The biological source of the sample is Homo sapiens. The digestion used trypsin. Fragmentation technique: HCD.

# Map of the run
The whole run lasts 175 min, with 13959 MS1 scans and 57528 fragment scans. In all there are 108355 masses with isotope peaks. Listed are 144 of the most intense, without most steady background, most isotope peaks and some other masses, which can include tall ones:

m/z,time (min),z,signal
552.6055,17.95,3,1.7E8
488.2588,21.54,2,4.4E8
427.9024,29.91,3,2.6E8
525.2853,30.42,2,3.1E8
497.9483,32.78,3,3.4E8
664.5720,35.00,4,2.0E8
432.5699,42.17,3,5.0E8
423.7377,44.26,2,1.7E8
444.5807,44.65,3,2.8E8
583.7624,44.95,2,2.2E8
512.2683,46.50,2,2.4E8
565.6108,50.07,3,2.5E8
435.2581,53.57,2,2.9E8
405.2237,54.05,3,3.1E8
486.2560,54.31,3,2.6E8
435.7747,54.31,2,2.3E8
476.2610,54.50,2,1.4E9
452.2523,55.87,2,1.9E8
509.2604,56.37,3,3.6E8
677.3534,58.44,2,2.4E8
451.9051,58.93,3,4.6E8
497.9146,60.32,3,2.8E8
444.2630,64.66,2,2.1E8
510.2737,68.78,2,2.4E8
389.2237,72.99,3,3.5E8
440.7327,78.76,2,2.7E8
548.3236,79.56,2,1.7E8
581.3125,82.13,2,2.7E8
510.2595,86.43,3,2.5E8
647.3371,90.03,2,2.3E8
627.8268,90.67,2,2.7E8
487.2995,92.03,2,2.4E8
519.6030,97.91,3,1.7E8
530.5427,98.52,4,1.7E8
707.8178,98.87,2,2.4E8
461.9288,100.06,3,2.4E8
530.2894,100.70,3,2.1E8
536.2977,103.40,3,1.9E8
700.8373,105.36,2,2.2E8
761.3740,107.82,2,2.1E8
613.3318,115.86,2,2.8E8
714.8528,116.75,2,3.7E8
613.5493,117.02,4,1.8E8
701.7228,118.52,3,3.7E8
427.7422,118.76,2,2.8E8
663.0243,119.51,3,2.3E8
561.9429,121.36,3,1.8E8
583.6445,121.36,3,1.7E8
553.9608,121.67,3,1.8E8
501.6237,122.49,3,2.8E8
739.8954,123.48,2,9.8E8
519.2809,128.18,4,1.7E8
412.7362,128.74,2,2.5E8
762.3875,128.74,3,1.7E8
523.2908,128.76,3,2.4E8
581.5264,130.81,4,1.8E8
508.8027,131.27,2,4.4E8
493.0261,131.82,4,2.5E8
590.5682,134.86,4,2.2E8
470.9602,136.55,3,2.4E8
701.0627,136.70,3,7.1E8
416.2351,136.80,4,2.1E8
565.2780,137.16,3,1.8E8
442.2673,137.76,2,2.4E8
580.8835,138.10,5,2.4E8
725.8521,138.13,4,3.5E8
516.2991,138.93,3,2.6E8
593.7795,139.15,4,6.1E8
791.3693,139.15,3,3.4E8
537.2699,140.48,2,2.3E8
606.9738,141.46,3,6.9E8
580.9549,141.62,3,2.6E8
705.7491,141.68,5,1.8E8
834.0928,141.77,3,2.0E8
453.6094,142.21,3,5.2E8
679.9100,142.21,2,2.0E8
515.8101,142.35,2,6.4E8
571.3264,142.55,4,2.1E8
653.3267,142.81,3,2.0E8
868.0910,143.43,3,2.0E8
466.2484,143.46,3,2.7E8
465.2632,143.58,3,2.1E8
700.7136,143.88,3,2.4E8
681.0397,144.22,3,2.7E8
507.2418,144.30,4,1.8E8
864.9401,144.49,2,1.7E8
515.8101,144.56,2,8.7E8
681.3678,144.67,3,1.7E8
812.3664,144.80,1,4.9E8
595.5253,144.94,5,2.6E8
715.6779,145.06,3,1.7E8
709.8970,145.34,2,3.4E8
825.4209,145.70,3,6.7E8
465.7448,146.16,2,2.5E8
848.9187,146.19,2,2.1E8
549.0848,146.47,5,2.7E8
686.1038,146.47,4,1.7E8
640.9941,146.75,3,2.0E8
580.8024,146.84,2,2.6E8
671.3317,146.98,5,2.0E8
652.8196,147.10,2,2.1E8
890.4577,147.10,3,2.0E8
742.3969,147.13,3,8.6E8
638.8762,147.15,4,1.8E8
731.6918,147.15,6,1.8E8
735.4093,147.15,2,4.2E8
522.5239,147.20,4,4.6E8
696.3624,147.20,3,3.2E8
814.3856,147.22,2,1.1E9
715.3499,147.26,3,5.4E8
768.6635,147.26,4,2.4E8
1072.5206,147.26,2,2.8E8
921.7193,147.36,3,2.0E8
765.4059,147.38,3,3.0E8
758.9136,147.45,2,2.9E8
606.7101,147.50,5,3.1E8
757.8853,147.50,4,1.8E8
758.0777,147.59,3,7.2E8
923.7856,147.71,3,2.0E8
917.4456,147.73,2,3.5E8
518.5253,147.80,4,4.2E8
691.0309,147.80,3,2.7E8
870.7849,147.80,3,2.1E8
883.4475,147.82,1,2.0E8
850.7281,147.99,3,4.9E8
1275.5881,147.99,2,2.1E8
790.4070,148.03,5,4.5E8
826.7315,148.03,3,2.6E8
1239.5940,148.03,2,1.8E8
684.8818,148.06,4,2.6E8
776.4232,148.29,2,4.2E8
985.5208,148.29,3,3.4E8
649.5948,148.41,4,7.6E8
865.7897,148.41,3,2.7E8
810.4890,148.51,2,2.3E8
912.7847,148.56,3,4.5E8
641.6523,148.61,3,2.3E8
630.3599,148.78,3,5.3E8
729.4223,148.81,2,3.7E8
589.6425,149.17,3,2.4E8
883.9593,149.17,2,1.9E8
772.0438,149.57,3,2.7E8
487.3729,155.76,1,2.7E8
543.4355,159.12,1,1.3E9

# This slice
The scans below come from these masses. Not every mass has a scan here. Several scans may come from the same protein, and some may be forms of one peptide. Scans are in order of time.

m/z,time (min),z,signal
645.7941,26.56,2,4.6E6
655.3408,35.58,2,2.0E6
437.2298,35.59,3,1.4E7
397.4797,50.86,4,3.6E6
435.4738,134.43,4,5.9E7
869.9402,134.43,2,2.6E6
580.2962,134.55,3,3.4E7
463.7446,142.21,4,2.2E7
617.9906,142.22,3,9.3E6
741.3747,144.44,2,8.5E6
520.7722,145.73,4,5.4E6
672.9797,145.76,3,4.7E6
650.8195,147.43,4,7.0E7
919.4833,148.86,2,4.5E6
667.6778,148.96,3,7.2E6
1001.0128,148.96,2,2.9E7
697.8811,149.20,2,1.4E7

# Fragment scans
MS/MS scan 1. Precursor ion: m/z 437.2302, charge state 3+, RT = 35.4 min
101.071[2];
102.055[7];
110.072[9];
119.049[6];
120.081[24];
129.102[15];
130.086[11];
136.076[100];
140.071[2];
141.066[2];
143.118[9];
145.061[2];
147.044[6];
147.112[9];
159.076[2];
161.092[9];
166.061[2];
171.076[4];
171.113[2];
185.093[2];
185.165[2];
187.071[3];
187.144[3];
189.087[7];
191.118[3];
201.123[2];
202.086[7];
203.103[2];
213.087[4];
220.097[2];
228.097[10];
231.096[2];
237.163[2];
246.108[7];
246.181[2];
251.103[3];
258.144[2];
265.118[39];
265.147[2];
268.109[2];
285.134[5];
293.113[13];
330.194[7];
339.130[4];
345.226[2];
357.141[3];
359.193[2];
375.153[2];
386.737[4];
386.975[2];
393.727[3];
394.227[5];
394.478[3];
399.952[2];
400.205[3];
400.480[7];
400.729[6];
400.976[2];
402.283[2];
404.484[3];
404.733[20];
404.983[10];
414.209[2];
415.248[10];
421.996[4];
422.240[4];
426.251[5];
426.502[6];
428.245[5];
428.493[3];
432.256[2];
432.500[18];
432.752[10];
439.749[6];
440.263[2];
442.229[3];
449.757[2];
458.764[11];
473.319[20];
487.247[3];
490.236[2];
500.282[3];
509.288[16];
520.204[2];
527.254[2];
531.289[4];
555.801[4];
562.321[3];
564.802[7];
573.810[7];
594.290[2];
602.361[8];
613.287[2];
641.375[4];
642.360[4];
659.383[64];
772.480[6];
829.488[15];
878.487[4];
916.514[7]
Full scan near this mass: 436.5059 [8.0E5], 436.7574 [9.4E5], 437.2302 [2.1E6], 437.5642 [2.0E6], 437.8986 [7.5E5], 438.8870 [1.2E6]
Proposed sequence: YETSGIGEARVK (prob. 0.99)
Interpreted peaks: 102.055 [imm(E)]; 129.102 [y1-H2O]; 130.086 [y1-NH3]; 136.076 [imm(Y)]; 143.118 [internal-GI-CO]; 145.061 [internal-SG]; 147.112 [y1]; 159.076 [internal-GE-CO]; 161.092 [internal-TS-CO]; 171.076 [internal-TS-H2O]; 171.113 [internal-GI]; 187.071 [internal-GE]; 189.087 [internal-TS]; 203.103 [internal-ET-CO]; 213.087 [internal-ET-H2O]; 228.097 [internal-TSG-H2O]; 231.096 [internal-ET]; 237.163 [y4++]; 246.108 [internal-TSG]; 246.181 [y2]; 258.144 [internal-SGI]; 265.118 [a2]; 293.113 [b2]; 330.194 [y6++]; 359.193 [internal-TSGI]; 375.153 [internal-ETSG]; 386.737 [y7++]; 402.283 [y3]; 414.209 [internal-GEAR]; 415.248 [y8++]; 449.757 [y9-H2O++]; 458.764 [y9++]; 473.319 [y4]; 500.282 [y10-H2O++]; 509.288 [y10++]; 520.204 [b5-H2O]; 564.802 [y11-H2O++]; 573.810 [y11++]; 602.361 [y5]; 641.375 [y6-H2O]; 642.360 [y6-NH3]; 659.383 [y6]; 829.488 [y8]; 916.514 [y9]

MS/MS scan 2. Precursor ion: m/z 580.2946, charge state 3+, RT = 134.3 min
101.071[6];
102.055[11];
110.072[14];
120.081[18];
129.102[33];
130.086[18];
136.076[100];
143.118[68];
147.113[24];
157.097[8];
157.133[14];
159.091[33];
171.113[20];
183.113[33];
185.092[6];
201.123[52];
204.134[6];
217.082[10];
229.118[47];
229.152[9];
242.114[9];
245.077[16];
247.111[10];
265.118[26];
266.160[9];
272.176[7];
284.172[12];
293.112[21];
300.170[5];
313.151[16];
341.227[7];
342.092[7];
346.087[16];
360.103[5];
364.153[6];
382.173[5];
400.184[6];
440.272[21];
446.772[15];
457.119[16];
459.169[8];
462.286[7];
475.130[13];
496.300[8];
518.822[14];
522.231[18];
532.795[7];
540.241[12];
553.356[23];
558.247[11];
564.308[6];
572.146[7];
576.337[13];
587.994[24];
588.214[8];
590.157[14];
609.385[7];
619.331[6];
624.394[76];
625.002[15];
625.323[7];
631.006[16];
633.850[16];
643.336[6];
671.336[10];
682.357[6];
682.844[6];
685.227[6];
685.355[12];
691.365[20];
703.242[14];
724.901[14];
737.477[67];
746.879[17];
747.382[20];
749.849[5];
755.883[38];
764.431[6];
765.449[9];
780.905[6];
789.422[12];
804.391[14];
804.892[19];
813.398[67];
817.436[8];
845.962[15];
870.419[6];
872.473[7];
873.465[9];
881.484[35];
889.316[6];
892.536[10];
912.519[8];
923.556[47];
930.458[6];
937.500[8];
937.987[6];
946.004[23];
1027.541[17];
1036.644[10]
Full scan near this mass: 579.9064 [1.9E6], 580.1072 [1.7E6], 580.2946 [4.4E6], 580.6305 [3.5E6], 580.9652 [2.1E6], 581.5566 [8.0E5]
Proposed sequence: LDEDDDLWIALRHK (prob. 0.99)
Interpreted peaks: 102.055 [imm(E)]; 110.072 [imm(H)]; 129.102 [y1-H2O]; 130.086 [y1-NH3]; 147.113 [y1]; 159.091 [imm(W)]; 201.123 [a2]; 217.082 [internal-DE-CO]; 229.118 [b2]; 245.077 [internal-DE]; 266.160 [y2-H2O]; 272.176 [internal-LW-CO]; 284.172 [y2]; 300.170 [internal-LW]; 341.227 [internal-ALR]; 342.092 [internal-DED-H2O]; 346.087 [internal-DDD]; 360.103 [internal-DED]; 440.272 [y3]; 459.169 [internal-DDDL]; 462.286 [y7++]; 475.130 [internal-DEDD]; 518.822 [y8++]; 553.356 [y4]; 576.337 [y9++]; 588.214 [b5]; 624.394 [y5]; 633.850 [y10++]; 682.357 [y11-H2O++]; 682.844 [y11-NH3++]; 685.227 [b6-H2O]; 691.365 [y11++]; 703.242 [b6]; 737.477 [y6]; 746.879 [y12-H2O++]; 747.382 [y12-H2O++ isotope]; 755.883 [y12++]; 804.391 [y13-H2O++]; 804.892 [y13-NH3++]; 813.398 [y13++]; 923.556 [y7]; 1036.644 [y8]

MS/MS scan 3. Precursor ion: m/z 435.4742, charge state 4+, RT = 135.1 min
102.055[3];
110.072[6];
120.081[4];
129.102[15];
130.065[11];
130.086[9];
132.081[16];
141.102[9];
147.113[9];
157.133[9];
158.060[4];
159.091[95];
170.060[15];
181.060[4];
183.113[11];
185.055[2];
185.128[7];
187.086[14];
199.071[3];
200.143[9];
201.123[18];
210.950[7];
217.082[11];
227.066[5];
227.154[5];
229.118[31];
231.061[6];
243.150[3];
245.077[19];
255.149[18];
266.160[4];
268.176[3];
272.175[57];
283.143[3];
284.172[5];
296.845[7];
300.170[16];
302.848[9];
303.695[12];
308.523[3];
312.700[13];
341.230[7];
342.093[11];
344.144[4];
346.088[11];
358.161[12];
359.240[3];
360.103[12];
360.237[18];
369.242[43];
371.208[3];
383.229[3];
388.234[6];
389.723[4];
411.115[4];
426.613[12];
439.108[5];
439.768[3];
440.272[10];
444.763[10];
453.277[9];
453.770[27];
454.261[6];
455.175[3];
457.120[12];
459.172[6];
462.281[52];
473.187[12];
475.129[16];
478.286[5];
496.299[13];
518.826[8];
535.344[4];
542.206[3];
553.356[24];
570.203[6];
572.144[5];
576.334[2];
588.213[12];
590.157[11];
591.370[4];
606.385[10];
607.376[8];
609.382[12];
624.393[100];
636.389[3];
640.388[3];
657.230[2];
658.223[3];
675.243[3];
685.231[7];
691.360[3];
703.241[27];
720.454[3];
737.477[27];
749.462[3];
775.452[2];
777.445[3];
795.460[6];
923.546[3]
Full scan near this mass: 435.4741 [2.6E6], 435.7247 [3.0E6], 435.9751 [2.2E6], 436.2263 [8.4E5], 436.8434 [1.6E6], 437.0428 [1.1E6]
Same neutral mass as scan 2, in a different charge state. Shared peaks include that scan's y3, y4, y5, y6, y7++, y8++, y9++ and y11++.
Proposed sequence: LDEDDDLWIALRHK (prob. 0.99)
Interpreted peaks: 102.055 [imm(E)]; 110.072 [imm(H)]; 129.102 [y1-H2O]; 130.086 [y1-NH3]; 147.113 [y1]; 157.133 [internal-IA-CO]; 159.091 [imm(W)]; 185.128 [internal-IA]; 201.123 [a2]; 217.082 [internal-DE-CO]; 227.066 [internal-DE-H2O]; 229.118 [b2]; 231.061 [internal-DD]; 245.077 [internal-DE]; 266.160 [y2-H2O]; 272.175 [internal-LW-CO]; 284.172 [y2]; 300.170 [internal-LW]; 308.523 [y7+++]; 312.700 [y5++]; 341.230 [internal-ALR]; 342.093 [internal-DED-H2O]; 344.144 [internal-DDL]; 346.088 [internal-DDD]; 358.161 [b3]; 360.103 [internal-DED]; 369.242 [y6++]; 371.208 [internal-WIA]; 440.272 [y3]; 453.770 [y7-NH3++]; 455.175 [b4-H2O]; 459.172 [internal-DDDL]; 462.281 [y7++]; 473.187 [b4]; 475.129 [internal-DEDD]; 478.286 [internal-ALRH]; 518.826 [y8++]; 535.344 [y4-H2O]; 553.356 [y4]; 570.203 [b5-H2O]; 576.334 [y9++]; 588.213 [b5]; 624.393 [y5]; 675.243 [a6]; 685.231 [b6-H2O]; 691.360 [y11++]; 703.241 [b6]; 720.454 [y6-NH3]; 737.477 [y6]

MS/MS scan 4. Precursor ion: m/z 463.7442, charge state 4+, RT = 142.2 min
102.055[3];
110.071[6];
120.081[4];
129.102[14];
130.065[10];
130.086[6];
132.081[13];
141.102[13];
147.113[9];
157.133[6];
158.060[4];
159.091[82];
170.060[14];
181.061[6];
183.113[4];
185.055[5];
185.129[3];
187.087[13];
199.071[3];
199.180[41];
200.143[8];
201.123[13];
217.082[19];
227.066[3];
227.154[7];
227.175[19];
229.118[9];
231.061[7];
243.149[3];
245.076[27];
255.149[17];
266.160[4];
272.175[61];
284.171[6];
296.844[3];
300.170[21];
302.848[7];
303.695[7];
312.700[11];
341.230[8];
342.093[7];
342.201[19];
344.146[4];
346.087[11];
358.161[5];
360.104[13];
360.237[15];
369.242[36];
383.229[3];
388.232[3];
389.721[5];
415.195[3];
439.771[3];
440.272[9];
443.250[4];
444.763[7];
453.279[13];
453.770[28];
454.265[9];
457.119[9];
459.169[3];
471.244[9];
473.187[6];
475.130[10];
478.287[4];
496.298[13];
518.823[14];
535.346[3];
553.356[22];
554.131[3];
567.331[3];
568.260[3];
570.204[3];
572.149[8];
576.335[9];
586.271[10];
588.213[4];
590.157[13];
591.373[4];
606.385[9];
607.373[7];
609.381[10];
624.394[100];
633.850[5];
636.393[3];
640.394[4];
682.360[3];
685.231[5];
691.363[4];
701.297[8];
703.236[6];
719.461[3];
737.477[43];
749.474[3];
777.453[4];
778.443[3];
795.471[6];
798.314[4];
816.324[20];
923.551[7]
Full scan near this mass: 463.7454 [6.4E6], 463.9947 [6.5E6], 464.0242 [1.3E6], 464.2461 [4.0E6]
Compared with scan 3, this peptide measures about 113.08 Da heavier. The peaks in common include that scan's y4, y5, y5++, y6, y6++, y8++, y9++ and y11++. Moved by the same mass: scan 3's b2 to 342.201 (b3 here), b3 to 471.244 (b4 here), b4 to 586.271 (b5 here), b5 to 701.297 (b6 here), b6 to 816.324 (b7 here).
Proposed sequence: LLDEDDDLWIALRHK (prob. 0.99)
Interpreted peaks: 102.055 [imm(E)]; 110.071 [imm(H)]; 129.102 [y1-H2O]; 130.086 [y1-NH3]; 147.113 [y1]; 157.133 [internal-IA-CO]; 159.091 [imm(W)]; 185.129 [internal-IA]; 199.180 [a2]; 201.123 [internal-LD-CO]; 217.082 [internal-DE-CO]; 227.066 [internal-DE-H2O]; 227.175 [b2]; 229.118 [internal-LD]; 231.061 [internal-DD]; 245.076 [internal-DE]; 266.160 [y2-H2O]; 272.175 [internal-LW-CO]; 284.171 [y2]; 300.170 [internal-LW]; 312.700 [y5++]; 341.230 [internal-ALR]; 342.093 [internal-DED-H2O]; 342.201 [b3]; 344.146 [internal-DDL]; 346.087 [internal-DDD]; 358.161 [internal-LDE]; 360.104 [internal-DED]; 369.242 [y6++]; 415.195 [internal-DLW]; 440.272 [y3]; 443.250 [a4]; 453.770 [y7-NH3++]; 459.169 [internal-DDDL]; 471.244 [b4]; 473.187 [internal-LDED]; 475.130 [internal-DEDD]; 478.287 [internal-ALRH]; 518.823 [y8++]; 535.346 [y4-H2O]; 553.356 [y4]; 567.331 [y9-H2O++]; 568.260 [b5-H2O]; 576.335 [y9++]; 586.271 [b5]; 624.394 [y5]; 633.850 [y10++]; 682.360 [y11-H2O++]; 691.363 [y11++]; 701.297 [b6]; 737.477 [y6]; 798.314 [b7-H2O]; 816.324 [b7]; 923.551 [y7]

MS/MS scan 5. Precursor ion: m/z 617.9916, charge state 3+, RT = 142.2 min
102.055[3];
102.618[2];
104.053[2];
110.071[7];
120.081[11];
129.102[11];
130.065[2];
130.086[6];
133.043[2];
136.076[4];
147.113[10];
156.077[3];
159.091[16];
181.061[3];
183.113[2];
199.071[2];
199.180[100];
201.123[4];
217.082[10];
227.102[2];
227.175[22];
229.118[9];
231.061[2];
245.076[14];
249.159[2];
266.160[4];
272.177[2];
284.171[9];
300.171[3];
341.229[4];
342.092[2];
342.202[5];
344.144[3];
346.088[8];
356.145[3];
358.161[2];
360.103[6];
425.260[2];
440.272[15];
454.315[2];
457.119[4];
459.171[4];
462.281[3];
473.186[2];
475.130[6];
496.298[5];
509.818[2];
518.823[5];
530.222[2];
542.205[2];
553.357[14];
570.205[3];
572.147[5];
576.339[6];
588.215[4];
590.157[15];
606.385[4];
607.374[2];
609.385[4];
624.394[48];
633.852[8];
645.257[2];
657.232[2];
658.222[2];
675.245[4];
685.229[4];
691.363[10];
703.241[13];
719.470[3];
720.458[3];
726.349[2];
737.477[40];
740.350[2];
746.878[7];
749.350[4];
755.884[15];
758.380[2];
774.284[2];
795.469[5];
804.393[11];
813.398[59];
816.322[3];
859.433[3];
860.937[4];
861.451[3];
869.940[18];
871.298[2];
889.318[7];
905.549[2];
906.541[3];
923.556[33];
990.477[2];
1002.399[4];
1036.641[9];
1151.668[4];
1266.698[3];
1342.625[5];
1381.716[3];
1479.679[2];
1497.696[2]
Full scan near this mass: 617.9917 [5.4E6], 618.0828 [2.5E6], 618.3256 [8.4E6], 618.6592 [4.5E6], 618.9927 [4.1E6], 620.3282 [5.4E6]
The same neutral mass as scan 4, in a different charge state and at about the same time. Shared peaks include scan 4's y4, y5, y6, y7, y8++, y9++, y10++ and y11++.
Proposed sequence: LLDEDDDLWIALRHK (prob. 0.99)
Interpreted peaks: 102.055 [imm(E)]; 110.071 [imm(H)]; 129.102 [y1-H2O]; 130.086 [y1-NH3]; 147.113 [y1]; 159.091 [imm(W)]; 199.180 [a2]; 201.123 [internal-LD-CO]; 217.082 [internal-DE-CO]; 227.175 [b2]; 229.118 [internal-LD]; 231.061 [internal-DD]; 245.076 [internal-DE]; 266.160 [y2-H2O]; 272.177 [internal-LW-CO]; 284.171 [y2]; 300.171 [internal-LW]; 341.229 [internal-ALR]; 342.092 [internal-DED-H2O]; 342.202 [b3]; 344.144 [internal-DDL]; 346.088 [internal-DDD]; 358.161 [internal-LDE]; 360.103 [internal-DED]; 440.272 [y3]; 454.315 [internal-IALR]; 459.171 [internal-DDDL]; 462.281 [y7++]; 473.186 [internal-LDED]; 475.130 [internal-DEDD]; 518.823 [y8++]; 530.222 [internal-DDLW]; 553.357 [y4]; 576.339 [y9++]; 624.394 [y5]; 633.852 [y10++]; 691.363 [y11++]; 737.477 [y6]; 746.878 [y12-H2O++]; 755.884 [y12++]; 804.393 [y13-H2O++]; 813.398 [y13++]; 816.322 [b7]; 860.937 [y14-H2O++]; 869.940 [y14++]; 923.556 [y7]; 1036.641 [y8]; 1151.668 [y9]; 1266.698 [y10]; 1381.716 [y11]

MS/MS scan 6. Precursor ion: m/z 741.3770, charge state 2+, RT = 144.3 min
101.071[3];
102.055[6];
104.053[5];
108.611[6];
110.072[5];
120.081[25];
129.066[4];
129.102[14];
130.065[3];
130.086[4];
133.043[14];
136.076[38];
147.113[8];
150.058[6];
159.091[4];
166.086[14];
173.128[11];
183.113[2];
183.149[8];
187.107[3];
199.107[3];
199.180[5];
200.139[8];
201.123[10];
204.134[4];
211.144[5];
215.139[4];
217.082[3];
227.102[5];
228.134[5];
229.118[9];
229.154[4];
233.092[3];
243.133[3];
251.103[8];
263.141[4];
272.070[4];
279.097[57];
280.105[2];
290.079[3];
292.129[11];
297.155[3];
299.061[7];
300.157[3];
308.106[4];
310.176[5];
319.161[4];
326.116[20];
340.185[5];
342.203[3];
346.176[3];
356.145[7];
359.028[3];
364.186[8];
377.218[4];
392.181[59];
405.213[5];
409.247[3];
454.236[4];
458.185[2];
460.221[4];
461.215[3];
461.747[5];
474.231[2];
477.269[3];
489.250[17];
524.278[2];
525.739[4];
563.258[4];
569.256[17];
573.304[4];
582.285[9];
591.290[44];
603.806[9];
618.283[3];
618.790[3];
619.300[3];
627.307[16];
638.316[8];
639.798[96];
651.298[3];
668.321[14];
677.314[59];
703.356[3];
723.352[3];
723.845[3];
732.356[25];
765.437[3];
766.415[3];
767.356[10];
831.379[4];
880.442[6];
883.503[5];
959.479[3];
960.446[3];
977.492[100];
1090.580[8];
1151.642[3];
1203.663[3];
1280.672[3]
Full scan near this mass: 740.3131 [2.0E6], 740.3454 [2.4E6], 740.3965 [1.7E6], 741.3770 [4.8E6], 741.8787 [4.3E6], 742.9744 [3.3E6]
Proposed sequence: YDLLPIENDVYK (prob. 0.99)
Interpreted peaks: 102.055 [imm(E)]; 129.102 [y1-H2O]; 130.086 [y1-NH3]; 136.076 [imm(Y)]; 147.113 [y1]; 251.103 [a2]; 279.097 [b2]; 310.176 [y2]; 340.185 [internal-PIE]; 342.203 [internal-DLL]; 364.186 [a3]; 392.181 [b3]; 409.247 [y3]; 458.185 [internal-ENDV]; 489.250 [y8++]; 569.256 [internal-PIEND]; 638.316 [y5]; 668.321 [internal-PIENDV]; 767.356 [y6]; 880.442 [y7]; 959.479 [y8-H2O]; 977.492 [y8]; 1090.580 [y9]; 1203.663 [y10]

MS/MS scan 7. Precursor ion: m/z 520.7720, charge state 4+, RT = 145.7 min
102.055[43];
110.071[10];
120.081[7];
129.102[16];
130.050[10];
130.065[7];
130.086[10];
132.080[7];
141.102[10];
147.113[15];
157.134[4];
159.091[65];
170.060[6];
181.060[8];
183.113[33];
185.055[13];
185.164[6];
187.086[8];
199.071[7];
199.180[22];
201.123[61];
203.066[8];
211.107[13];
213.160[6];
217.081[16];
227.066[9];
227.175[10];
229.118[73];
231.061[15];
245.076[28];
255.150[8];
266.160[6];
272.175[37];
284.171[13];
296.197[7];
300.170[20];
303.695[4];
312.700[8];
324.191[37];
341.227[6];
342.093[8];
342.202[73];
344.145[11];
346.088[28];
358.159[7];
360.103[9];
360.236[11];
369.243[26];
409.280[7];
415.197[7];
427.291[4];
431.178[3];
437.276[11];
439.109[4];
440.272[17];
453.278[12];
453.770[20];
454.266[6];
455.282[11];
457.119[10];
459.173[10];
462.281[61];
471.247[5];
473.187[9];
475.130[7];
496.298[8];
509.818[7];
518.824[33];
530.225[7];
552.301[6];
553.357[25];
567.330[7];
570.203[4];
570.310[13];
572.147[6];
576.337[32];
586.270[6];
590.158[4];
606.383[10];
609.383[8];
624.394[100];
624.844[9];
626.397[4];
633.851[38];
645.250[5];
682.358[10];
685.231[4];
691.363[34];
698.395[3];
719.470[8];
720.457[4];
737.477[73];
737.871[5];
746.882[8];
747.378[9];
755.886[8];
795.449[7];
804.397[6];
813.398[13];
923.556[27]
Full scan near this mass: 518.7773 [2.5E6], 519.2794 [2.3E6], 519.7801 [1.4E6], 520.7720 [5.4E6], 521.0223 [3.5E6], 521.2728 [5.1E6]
Compared with scan 5, the neutral mass is about 228.11 Da heavier. Shared peaks include scan 5's y7, y7++, y8++, y9++, y10++, y11++, y12++ and y13++. Moved by the same mass: scan 5's b2 to 455.282 (b4 here), b3 to 570.310 (b5 here).
Proposed sequence: EVLLDEDDDLWIALRHK (prob. 0.99)
Interpreted peaks: 102.055 [a1]; 110.071 [imm(H)]; 129.102 [y1-H2O]; 130.086 [y1-NH3]; 147.113 [y1]; 159.091 [imm(W)]; 185.164 [internal-VL-CO]; 199.180 [internal-LL-CO]; 201.123 [a2]; 203.066 [internal-DD-CO]; 211.107 [b2-H2O]; 213.160 [internal-VL]; 217.081 [internal-DE-CO]; 227.066 [internal-DE-H2O]; 227.175 [internal-LL]; 229.118 [b2]; 231.061 [internal-DD]; 245.076 [internal-DE]; 266.160 [y2-H2O]; 272.175 [internal-LW-CO]; 284.171 [y2]; 300.170 [internal-LW]; 312.700 [y5++]; 324.191 [b3-H2O]; 341.227 [internal-ALR]; 342.093 [internal-DED-H2O]; 342.202 [b3]; 344.145 [internal-DDL]; 346.088 [internal-DDD]; 358.159 [internal-LDE]; 360.103 [internal-DED]; 369.243 [y6++]; 415.197 [internal-DLW]; 427.291 [a4]; 437.276 [b4-H2O]; 440.272 [y3]; 453.770 [y7-NH3++]; 455.282 [b4]; 459.173 [internal-DDDL]; 462.281 [y7++]; 471.247 [internal-LLDE]; 473.187 [internal-LDED]; 475.130 [internal-DEDD]; 518.824 [y8++]; 530.225 [internal-DDLW]; 552.301 [b5-H2O]; 553.357 [y4]; 567.330 [y9-H2O++]; 570.310 [b5]; 576.337 [y9++]; 624.394 [y5]; 624.844 [y10-H2O++]; 633.851 [y10++]; 682.358 [y11-H2O++]; 691.363 [y11++]; 720.457 [y6-NH3]; 737.477 [y6]; 746.882 [y12-H2O++]; 747.378 [y12-NH3++]; 755.886 [y12++]; 804.397 [y13-H2O++]; 813.398 [y13++]; 923.556 [y7]

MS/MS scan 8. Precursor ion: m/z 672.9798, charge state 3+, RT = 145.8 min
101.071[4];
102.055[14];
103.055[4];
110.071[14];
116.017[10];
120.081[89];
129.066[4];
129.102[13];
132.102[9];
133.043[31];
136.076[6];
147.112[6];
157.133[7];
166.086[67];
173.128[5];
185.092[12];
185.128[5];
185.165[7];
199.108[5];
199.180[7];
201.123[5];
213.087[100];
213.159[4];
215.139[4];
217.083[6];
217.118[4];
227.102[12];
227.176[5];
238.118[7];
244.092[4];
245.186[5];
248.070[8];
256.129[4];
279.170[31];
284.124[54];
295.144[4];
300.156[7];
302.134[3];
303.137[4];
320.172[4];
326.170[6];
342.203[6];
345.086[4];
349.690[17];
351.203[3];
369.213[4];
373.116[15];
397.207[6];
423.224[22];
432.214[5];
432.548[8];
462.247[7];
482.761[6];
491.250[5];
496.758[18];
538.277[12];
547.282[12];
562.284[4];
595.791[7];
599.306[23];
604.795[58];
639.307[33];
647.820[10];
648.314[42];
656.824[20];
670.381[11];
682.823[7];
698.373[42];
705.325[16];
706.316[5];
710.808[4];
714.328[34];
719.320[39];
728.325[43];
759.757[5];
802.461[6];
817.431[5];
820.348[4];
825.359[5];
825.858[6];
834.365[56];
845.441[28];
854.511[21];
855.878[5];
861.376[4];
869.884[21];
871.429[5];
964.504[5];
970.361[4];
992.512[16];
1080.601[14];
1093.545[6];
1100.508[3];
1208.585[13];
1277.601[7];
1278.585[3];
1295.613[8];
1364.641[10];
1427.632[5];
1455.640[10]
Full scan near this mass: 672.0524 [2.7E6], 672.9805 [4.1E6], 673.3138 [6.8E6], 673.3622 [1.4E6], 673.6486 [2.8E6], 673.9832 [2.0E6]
Proposed sequence: YRAAHVFFTDSC[+57.0215]PDALF (prob. 0.99)
Interpreted peaks: 110.071 [imm(H)]; 120.081 [imm(F)]; 133.043 [imm(C(cam))]; 136.076 [imm(Y)]; 157.133 [internal-AL-CO]; 166.086 [y1]; 185.092 [internal-PD-CO]; 185.128 [internal-AL]; 213.087 [internal-PD]; 217.083 [internal-TD]; 248.070 [internal-SC[+57.0215]]; 279.170 [y2]; 284.124 [internal-PDA]; 295.144 [internal-FF]; 300.156 [b5++]; 320.172 [b2]; 349.690 [b6++]; 373.116 [internal-C[+57.0215]PD]; 397.207 [internal-PDAL]; 423.224 [b7++]; 462.247 [b4]; 496.758 [b8++]; 538.277 [b9-H2O++]; 547.282 [b9++]; 562.284 [y5]; 595.791 [b10-H2O++]; 599.306 [b5]; 604.795 [b10++]; 639.307 [b11-H2O++]; 648.314 [b11++]; 670.381 [a6]; 698.373 [b6]; 719.320 [b12-H2O++]; 728.325 [b12++]; 825.359 [b14-H2O++]; 825.858 [b14-NH3++]; 834.365 [b14++]; 845.441 [b7]; 861.376 [b15-NH3++]; 869.884 [b15++]; 992.512 [b8]; 1208.585 [b10]; 1277.601 [b11-H2O]; 1278.585 [b11-NH3]; 1295.613 [b11]; 1455.640 [b12]

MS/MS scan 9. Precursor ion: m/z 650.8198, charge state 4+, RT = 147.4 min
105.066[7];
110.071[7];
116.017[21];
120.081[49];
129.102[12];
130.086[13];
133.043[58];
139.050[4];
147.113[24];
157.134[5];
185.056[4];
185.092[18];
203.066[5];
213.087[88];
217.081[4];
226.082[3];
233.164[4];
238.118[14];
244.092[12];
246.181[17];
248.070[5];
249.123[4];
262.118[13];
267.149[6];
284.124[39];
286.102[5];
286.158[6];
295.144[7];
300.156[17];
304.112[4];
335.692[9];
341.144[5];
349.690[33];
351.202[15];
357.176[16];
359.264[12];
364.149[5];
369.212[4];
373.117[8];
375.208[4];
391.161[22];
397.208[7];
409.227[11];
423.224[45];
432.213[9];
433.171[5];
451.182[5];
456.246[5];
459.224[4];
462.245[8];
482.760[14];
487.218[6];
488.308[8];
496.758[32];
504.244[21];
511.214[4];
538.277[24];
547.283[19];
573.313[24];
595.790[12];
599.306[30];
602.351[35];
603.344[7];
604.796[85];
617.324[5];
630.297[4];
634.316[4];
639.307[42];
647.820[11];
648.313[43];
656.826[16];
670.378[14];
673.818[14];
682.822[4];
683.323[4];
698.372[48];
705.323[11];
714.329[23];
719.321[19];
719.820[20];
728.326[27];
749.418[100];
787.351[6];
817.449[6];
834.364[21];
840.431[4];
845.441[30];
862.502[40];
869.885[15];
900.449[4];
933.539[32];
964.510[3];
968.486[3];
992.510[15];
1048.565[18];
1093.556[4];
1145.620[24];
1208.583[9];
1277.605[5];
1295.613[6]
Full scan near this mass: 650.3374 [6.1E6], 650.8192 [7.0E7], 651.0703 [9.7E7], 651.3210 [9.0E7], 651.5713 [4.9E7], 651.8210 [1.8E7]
Relative to scan 8, the neutral mass is about 583.33 Da heavier. Recurring here: scan 8's b9++, b10, b10++, b11, b11++, b12++, b14++ and b15++. Moved by the same mass: that scan's y1 to 749.418 (y6 here), y2 to 862.502 (y7 here), y5 to 1145.620 (y10 here).
Proposed sequence: YRAAHVFFTDSC[+57.0215]PDALFNELVK (prob. 0.99)
Interpreted peaks: 110.071 [imm(H)]; 120.081 [imm(F)]; 129.102 [y1-H2O]; 130.086 [y1-NH3]; 133.043 [imm(C(cam))]; 147.113 [y1]; 185.056 [internal-DS-H2O]; 185.092 [internal-PD-CO]; 203.066 [internal-DS]; 213.087 [internal-PD]; 217.081 [internal-TD]; 226.082 [internal-NE-H2O]; 244.092 [internal-NE]; 246.181 [y2]; 248.070 [internal-SC[+57.0215]]; 249.123 [internal-FT]; 262.118 [internal-FN]; 267.149 [internal-FF-CO]; 284.124 [internal-PDA]; 286.102 [internal-TDS-H2O]; 295.144 [internal-FF]; 300.156 [b5++]; 304.112 [internal-TDS]; 349.690 [b6++]; 357.176 [internal-NEL]; 359.264 [y3]; 364.149 [internal-FTD]; 373.117 [internal-C[+57.0215]PD]; 391.161 [internal-FNE]; 397.208 [internal-PDAL]; 423.224 [b7++]; 451.182 [internal-FTDS]; 456.246 [internal-NELV]; 462.245 [b4]; 488.308 [y4]; 496.758 [b8++]; 504.244 [internal-LFNE]; 511.214 [internal-FFTD]; 538.277 [b9-H2O++]; 547.283 [b9++]; 573.313 [y10++]; 595.790 [b10-H2O++]; 599.306 [b5]; 602.351 [y5]; 604.796 [b10++]; 639.307 [b11-H2O++]; 648.313 [b11++]; 670.378 [a6]; 698.372 [b6]; 719.321 [b12-H2O++]; 719.820 [b12-H2O++ isotope]; 728.326 [b12++]; 749.418 [y6]; 817.449 [a7]; 834.364 [b14++]; 845.441 [b7]; 862.502 [y7]; 869.885 [b15++]; 933.539 [y8]; 964.510 [a8]; 992.510 [b8]; 1048.565 [y9]; 1093.556 [b9]; 1145.620 [y10]; 1208.583 [b10]; 1277.605 [b11-H2O]; 1295.613 [b11]

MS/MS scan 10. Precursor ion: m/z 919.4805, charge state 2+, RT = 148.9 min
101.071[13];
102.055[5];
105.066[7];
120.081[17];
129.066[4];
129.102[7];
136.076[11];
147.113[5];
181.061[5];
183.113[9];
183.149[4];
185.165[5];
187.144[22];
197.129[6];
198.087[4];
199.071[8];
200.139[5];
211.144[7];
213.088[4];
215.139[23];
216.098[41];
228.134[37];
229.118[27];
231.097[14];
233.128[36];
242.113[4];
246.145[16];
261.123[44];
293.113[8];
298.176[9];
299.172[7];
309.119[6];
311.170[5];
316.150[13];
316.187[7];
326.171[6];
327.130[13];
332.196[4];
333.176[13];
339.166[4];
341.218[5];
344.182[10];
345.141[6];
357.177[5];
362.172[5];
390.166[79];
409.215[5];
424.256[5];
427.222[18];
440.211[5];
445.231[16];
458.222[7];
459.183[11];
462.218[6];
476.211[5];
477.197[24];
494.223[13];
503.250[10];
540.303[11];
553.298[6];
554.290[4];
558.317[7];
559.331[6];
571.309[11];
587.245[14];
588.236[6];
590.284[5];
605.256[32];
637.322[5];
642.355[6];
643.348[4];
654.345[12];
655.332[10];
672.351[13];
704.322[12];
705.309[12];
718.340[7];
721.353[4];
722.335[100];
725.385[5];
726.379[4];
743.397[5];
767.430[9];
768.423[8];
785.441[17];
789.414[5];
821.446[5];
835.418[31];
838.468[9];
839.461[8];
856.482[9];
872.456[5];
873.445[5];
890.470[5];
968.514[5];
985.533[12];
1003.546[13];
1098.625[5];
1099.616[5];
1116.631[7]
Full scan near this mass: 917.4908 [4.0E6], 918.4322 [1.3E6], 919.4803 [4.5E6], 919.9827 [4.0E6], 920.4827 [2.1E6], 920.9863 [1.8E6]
Proposed sequence: TLTEINIAFLPYESQV (prob. 0.99)
Interpreted peaks: 101.071 [imm(Q)]; 102.055 [imm(E)]; 120.081 [imm(F)]; 136.076 [imm(Y)]; 183.149 [internal-LP-CO]; 187.144 [a2]; 197.129 [b2-H2O]; 198.087 [internal-SQ-H2O]; 211.144 [internal-LP]; 213.088 [internal-TE-H2O]; 215.139 [b2]; 216.098 [internal-SQ]; 228.134 [y2-H2O]; 229.118 [y2-NH3]; 231.097 [internal-TE]; 233.128 [internal-PY-CO]; 246.145 [y2]; 261.123 [internal-PY]; 293.113 [internal-YE]; 298.176 [b3-H2O]; 299.172 [internal-NIA]; 316.150 [y3-NH3]; 316.187 [b3]; 326.171 [internal-LTE-H2O]; 327.130 [internal-ESQ-H2O]; 332.196 [internal-IAF]; 333.176 [y3]; 339.166 [internal-EIN-H2O]; 341.218 [internal-INI]; 344.182 [internal-LTE]; 345.141 [internal-ESQ]; 357.177 [internal-EIN]; 390.166 [internal-PYE]; 427.222 [b4-H2O]; 445.231 [b4]; 458.222 [internal-TEIN]; 462.218 [y4]; 477.197 [internal-PYES]; 503.250 [internal-LPYE]; 540.303 [b5-H2O]; 558.317 [b5]; 605.256 [internal-PYESQ]; 654.345 [b6-H2O]; 655.332 [b6-NH3]; 672.351 [b6]; 704.322 [y6-H2O]; 705.309 [y6-NH3]; 722.335 [y6]; 767.430 [b7-H2O]; 785.441 [b7]; 835.418 [y7]; 838.468 [b8-H2O]; 856.482 [b8]; 985.533 [b9-H2O]; 1003.546 [b9]; 1098.625 [b10-H2O]; 1116.631 [b10]

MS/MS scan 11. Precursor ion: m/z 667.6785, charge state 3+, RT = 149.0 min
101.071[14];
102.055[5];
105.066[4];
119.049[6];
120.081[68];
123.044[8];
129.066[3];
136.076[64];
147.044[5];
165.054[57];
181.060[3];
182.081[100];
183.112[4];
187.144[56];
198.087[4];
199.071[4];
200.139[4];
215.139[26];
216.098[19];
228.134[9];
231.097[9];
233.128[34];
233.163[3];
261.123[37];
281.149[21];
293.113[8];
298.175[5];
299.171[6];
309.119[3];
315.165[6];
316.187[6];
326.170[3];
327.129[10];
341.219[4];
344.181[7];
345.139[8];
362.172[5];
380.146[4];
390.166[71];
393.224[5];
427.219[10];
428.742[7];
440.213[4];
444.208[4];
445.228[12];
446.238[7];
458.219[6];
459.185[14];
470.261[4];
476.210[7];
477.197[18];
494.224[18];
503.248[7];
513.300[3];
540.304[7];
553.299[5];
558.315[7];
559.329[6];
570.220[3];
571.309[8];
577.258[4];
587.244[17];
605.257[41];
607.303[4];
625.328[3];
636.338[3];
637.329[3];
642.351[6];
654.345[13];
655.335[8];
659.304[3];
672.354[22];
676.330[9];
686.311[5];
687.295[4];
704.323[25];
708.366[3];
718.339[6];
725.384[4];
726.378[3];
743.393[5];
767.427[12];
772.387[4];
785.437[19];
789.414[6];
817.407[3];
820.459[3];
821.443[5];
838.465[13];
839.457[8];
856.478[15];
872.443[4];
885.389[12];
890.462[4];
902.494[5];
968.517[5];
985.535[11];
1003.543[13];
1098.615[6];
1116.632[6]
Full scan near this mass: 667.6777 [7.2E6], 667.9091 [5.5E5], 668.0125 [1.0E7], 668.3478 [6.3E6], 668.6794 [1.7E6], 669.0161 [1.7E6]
Relative to scan 10, this peptide measures about 163.07 Da heavier. Recurring here: scan 10's b3, b4, b5, b6, b7, b8, b9 and b10. Shifted by that mass: scan 10's y6 to 885.389 (y7 here).
Proposed sequence: TLTEINIAFLPYESQVY (prob. 0.99)
Interpreted peaks: 101.071 [imm(Q)]; 102.055 [imm(E)]; 120.081 [imm(F)]; 136.076 [imm(Y)]; 182.081 [y1]; 187.144 [a2]; 198.087 [internal-SQ-H2O]; 200.139 [internal-IN-CO]; 215.139 [b2]; 216.098 [internal-SQ]; 228.134 [internal-IN]; 231.097 [internal-TE]; 233.128 [internal-PY-CO]; 261.123 [internal-PY]; 281.149 [y2]; 293.113 [internal-YE]; 298.175 [b3-H2O]; 299.171 [internal-NIA]; 315.165 [internal-SQV]; 316.187 [b3]; 326.170 [internal-LTE-H2O]; 327.129 [internal-ESQ-H2O]; 341.219 [internal-INI]; 344.181 [internal-LTE]; 345.139 [internal-ESQ]; 380.146 [internal-YES]; 390.166 [internal-PYE]; 427.219 [b4-H2O]; 444.208 [internal-ESQV]; 445.228 [b4]; 446.238 [internal-NIAF]; 470.261 [internal-EINI]; 477.197 [internal-PYES]; 503.248 [internal-LPYE]; 540.304 [b5-H2O]; 558.315 [b5]; 605.257 [internal-PYESQ]; 654.345 [b6-H2O]; 655.335 [b6-NH3]; 672.354 [b6]; 704.323 [internal-PYESQV]; 767.427 [b7-H2O]; 785.437 [b7]; 838.465 [b8-H2O]; 839.457 [b8-NH3]; 856.478 [b8]; 885.389 [y7]; 985.535 [b9-H2O]; 1003.543 [b9]; 1098.615 [b10-H2O]; 1116.632 [b10]

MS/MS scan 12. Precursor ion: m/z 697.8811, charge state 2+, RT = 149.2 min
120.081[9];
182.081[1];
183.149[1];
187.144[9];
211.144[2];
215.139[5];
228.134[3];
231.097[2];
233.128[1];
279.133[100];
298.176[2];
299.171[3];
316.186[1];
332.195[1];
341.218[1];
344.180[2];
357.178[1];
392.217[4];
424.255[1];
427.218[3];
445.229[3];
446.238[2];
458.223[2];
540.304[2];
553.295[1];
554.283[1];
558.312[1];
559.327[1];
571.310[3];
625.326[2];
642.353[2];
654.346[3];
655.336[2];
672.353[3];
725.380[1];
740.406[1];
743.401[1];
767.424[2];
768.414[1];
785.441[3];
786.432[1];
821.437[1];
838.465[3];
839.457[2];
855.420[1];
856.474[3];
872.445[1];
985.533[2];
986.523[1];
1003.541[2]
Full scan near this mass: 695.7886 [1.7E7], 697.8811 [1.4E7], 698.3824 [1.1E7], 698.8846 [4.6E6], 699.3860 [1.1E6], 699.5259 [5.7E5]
Against scan 10, this peptide measures about 443.20 Da lighter. The peaks in common include that scan's b2, b3, b4, b5, b6, b7, b8 and b9. Shifted by that mass: scan 10's y6 to 279.133 (y2 here), y7 to 392.217 (y3 here).
Proposed sequence: TLTEINIAFLPY (prob. 0.99)
Interpreted peaks: 120.081 [imm(F)]; 182.081 [y1]; 183.149 [internal-LP-CO]; 187.144 [a2]; 211.144 [internal-LP]; 215.139 [b2]; 228.134 [internal-IN]; 231.097 [internal-TE]; 279.133 [y2]; 298.176 [b3-H2O]; 299.171 [internal-NIA]; 316.186 [b3]; 332.195 [internal-IAF]; 341.218 [internal-INI]; 344.180 [internal-LTE]; 357.178 [internal-EIN]; 392.217 [y3]; 427.218 [b4-H2O]; 445.229 [b4]; 446.238 [internal-NIAF]; 458.223 [internal-TEIN]; 540.304 [b5-H2O]; 558.312 [b5]; 654.346 [b6-H2O]; 672.353 [b6]; 767.424 [b7-H2O]; 768.414 [b7-NH3]; 785.441 [b7]; 838.465 [b8-H2O]; 839.457 [b8-NH3]; 856.474 [b8]; 985.533 [b9-H2O]; 986.523 [b9-NH3]; 1003.541 [b9]

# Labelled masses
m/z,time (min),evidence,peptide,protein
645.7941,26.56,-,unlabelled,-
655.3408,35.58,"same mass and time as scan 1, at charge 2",YETSGIGEARVK,STXBP1
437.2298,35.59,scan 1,YETSGIGEARVK,STXBP1
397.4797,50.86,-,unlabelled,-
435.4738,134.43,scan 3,LDEDDDLWIALRHK,STXBP1
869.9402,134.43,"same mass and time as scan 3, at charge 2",LDEDDDLWIALRHK,STXBP1
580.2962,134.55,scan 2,LDEDDDLWIALRHK,STXBP1
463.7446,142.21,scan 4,LLDEDDDLWIALRHK,STXBP1
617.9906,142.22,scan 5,LLDEDDDLWIALRHK,STXBP1
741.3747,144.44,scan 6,YDLLPIENDVYK,STXBP1
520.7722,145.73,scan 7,EVLLDEDDDLWIALRHK,STXBP1
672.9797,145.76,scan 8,YRAAHVFFTDSC[+57.0215]PDALF,STXBP1
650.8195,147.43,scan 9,YRAAHVFFTDSC[+57.0215]PDALFNELVK,STXBP1
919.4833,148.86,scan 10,TLTEINIAFLPYESQV,STXBP1
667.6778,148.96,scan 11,TLTEINIAFLPYESQVY,STXBP1
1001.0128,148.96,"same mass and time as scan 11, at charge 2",TLTEINIAFLPYESQVY,STXBP1
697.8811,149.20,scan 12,TLTEINIAFLPY,STXBP1

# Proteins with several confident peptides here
- Scans 1, 2, 3, 4, 5, 6, 7, 8, 9, 10, 11 and 12: 10 peptides of Syntaxin-binding protein 1 (STXBP1, P61764). These scans cover residues 99-120, 129-145 and 254-294 of its 594 residues.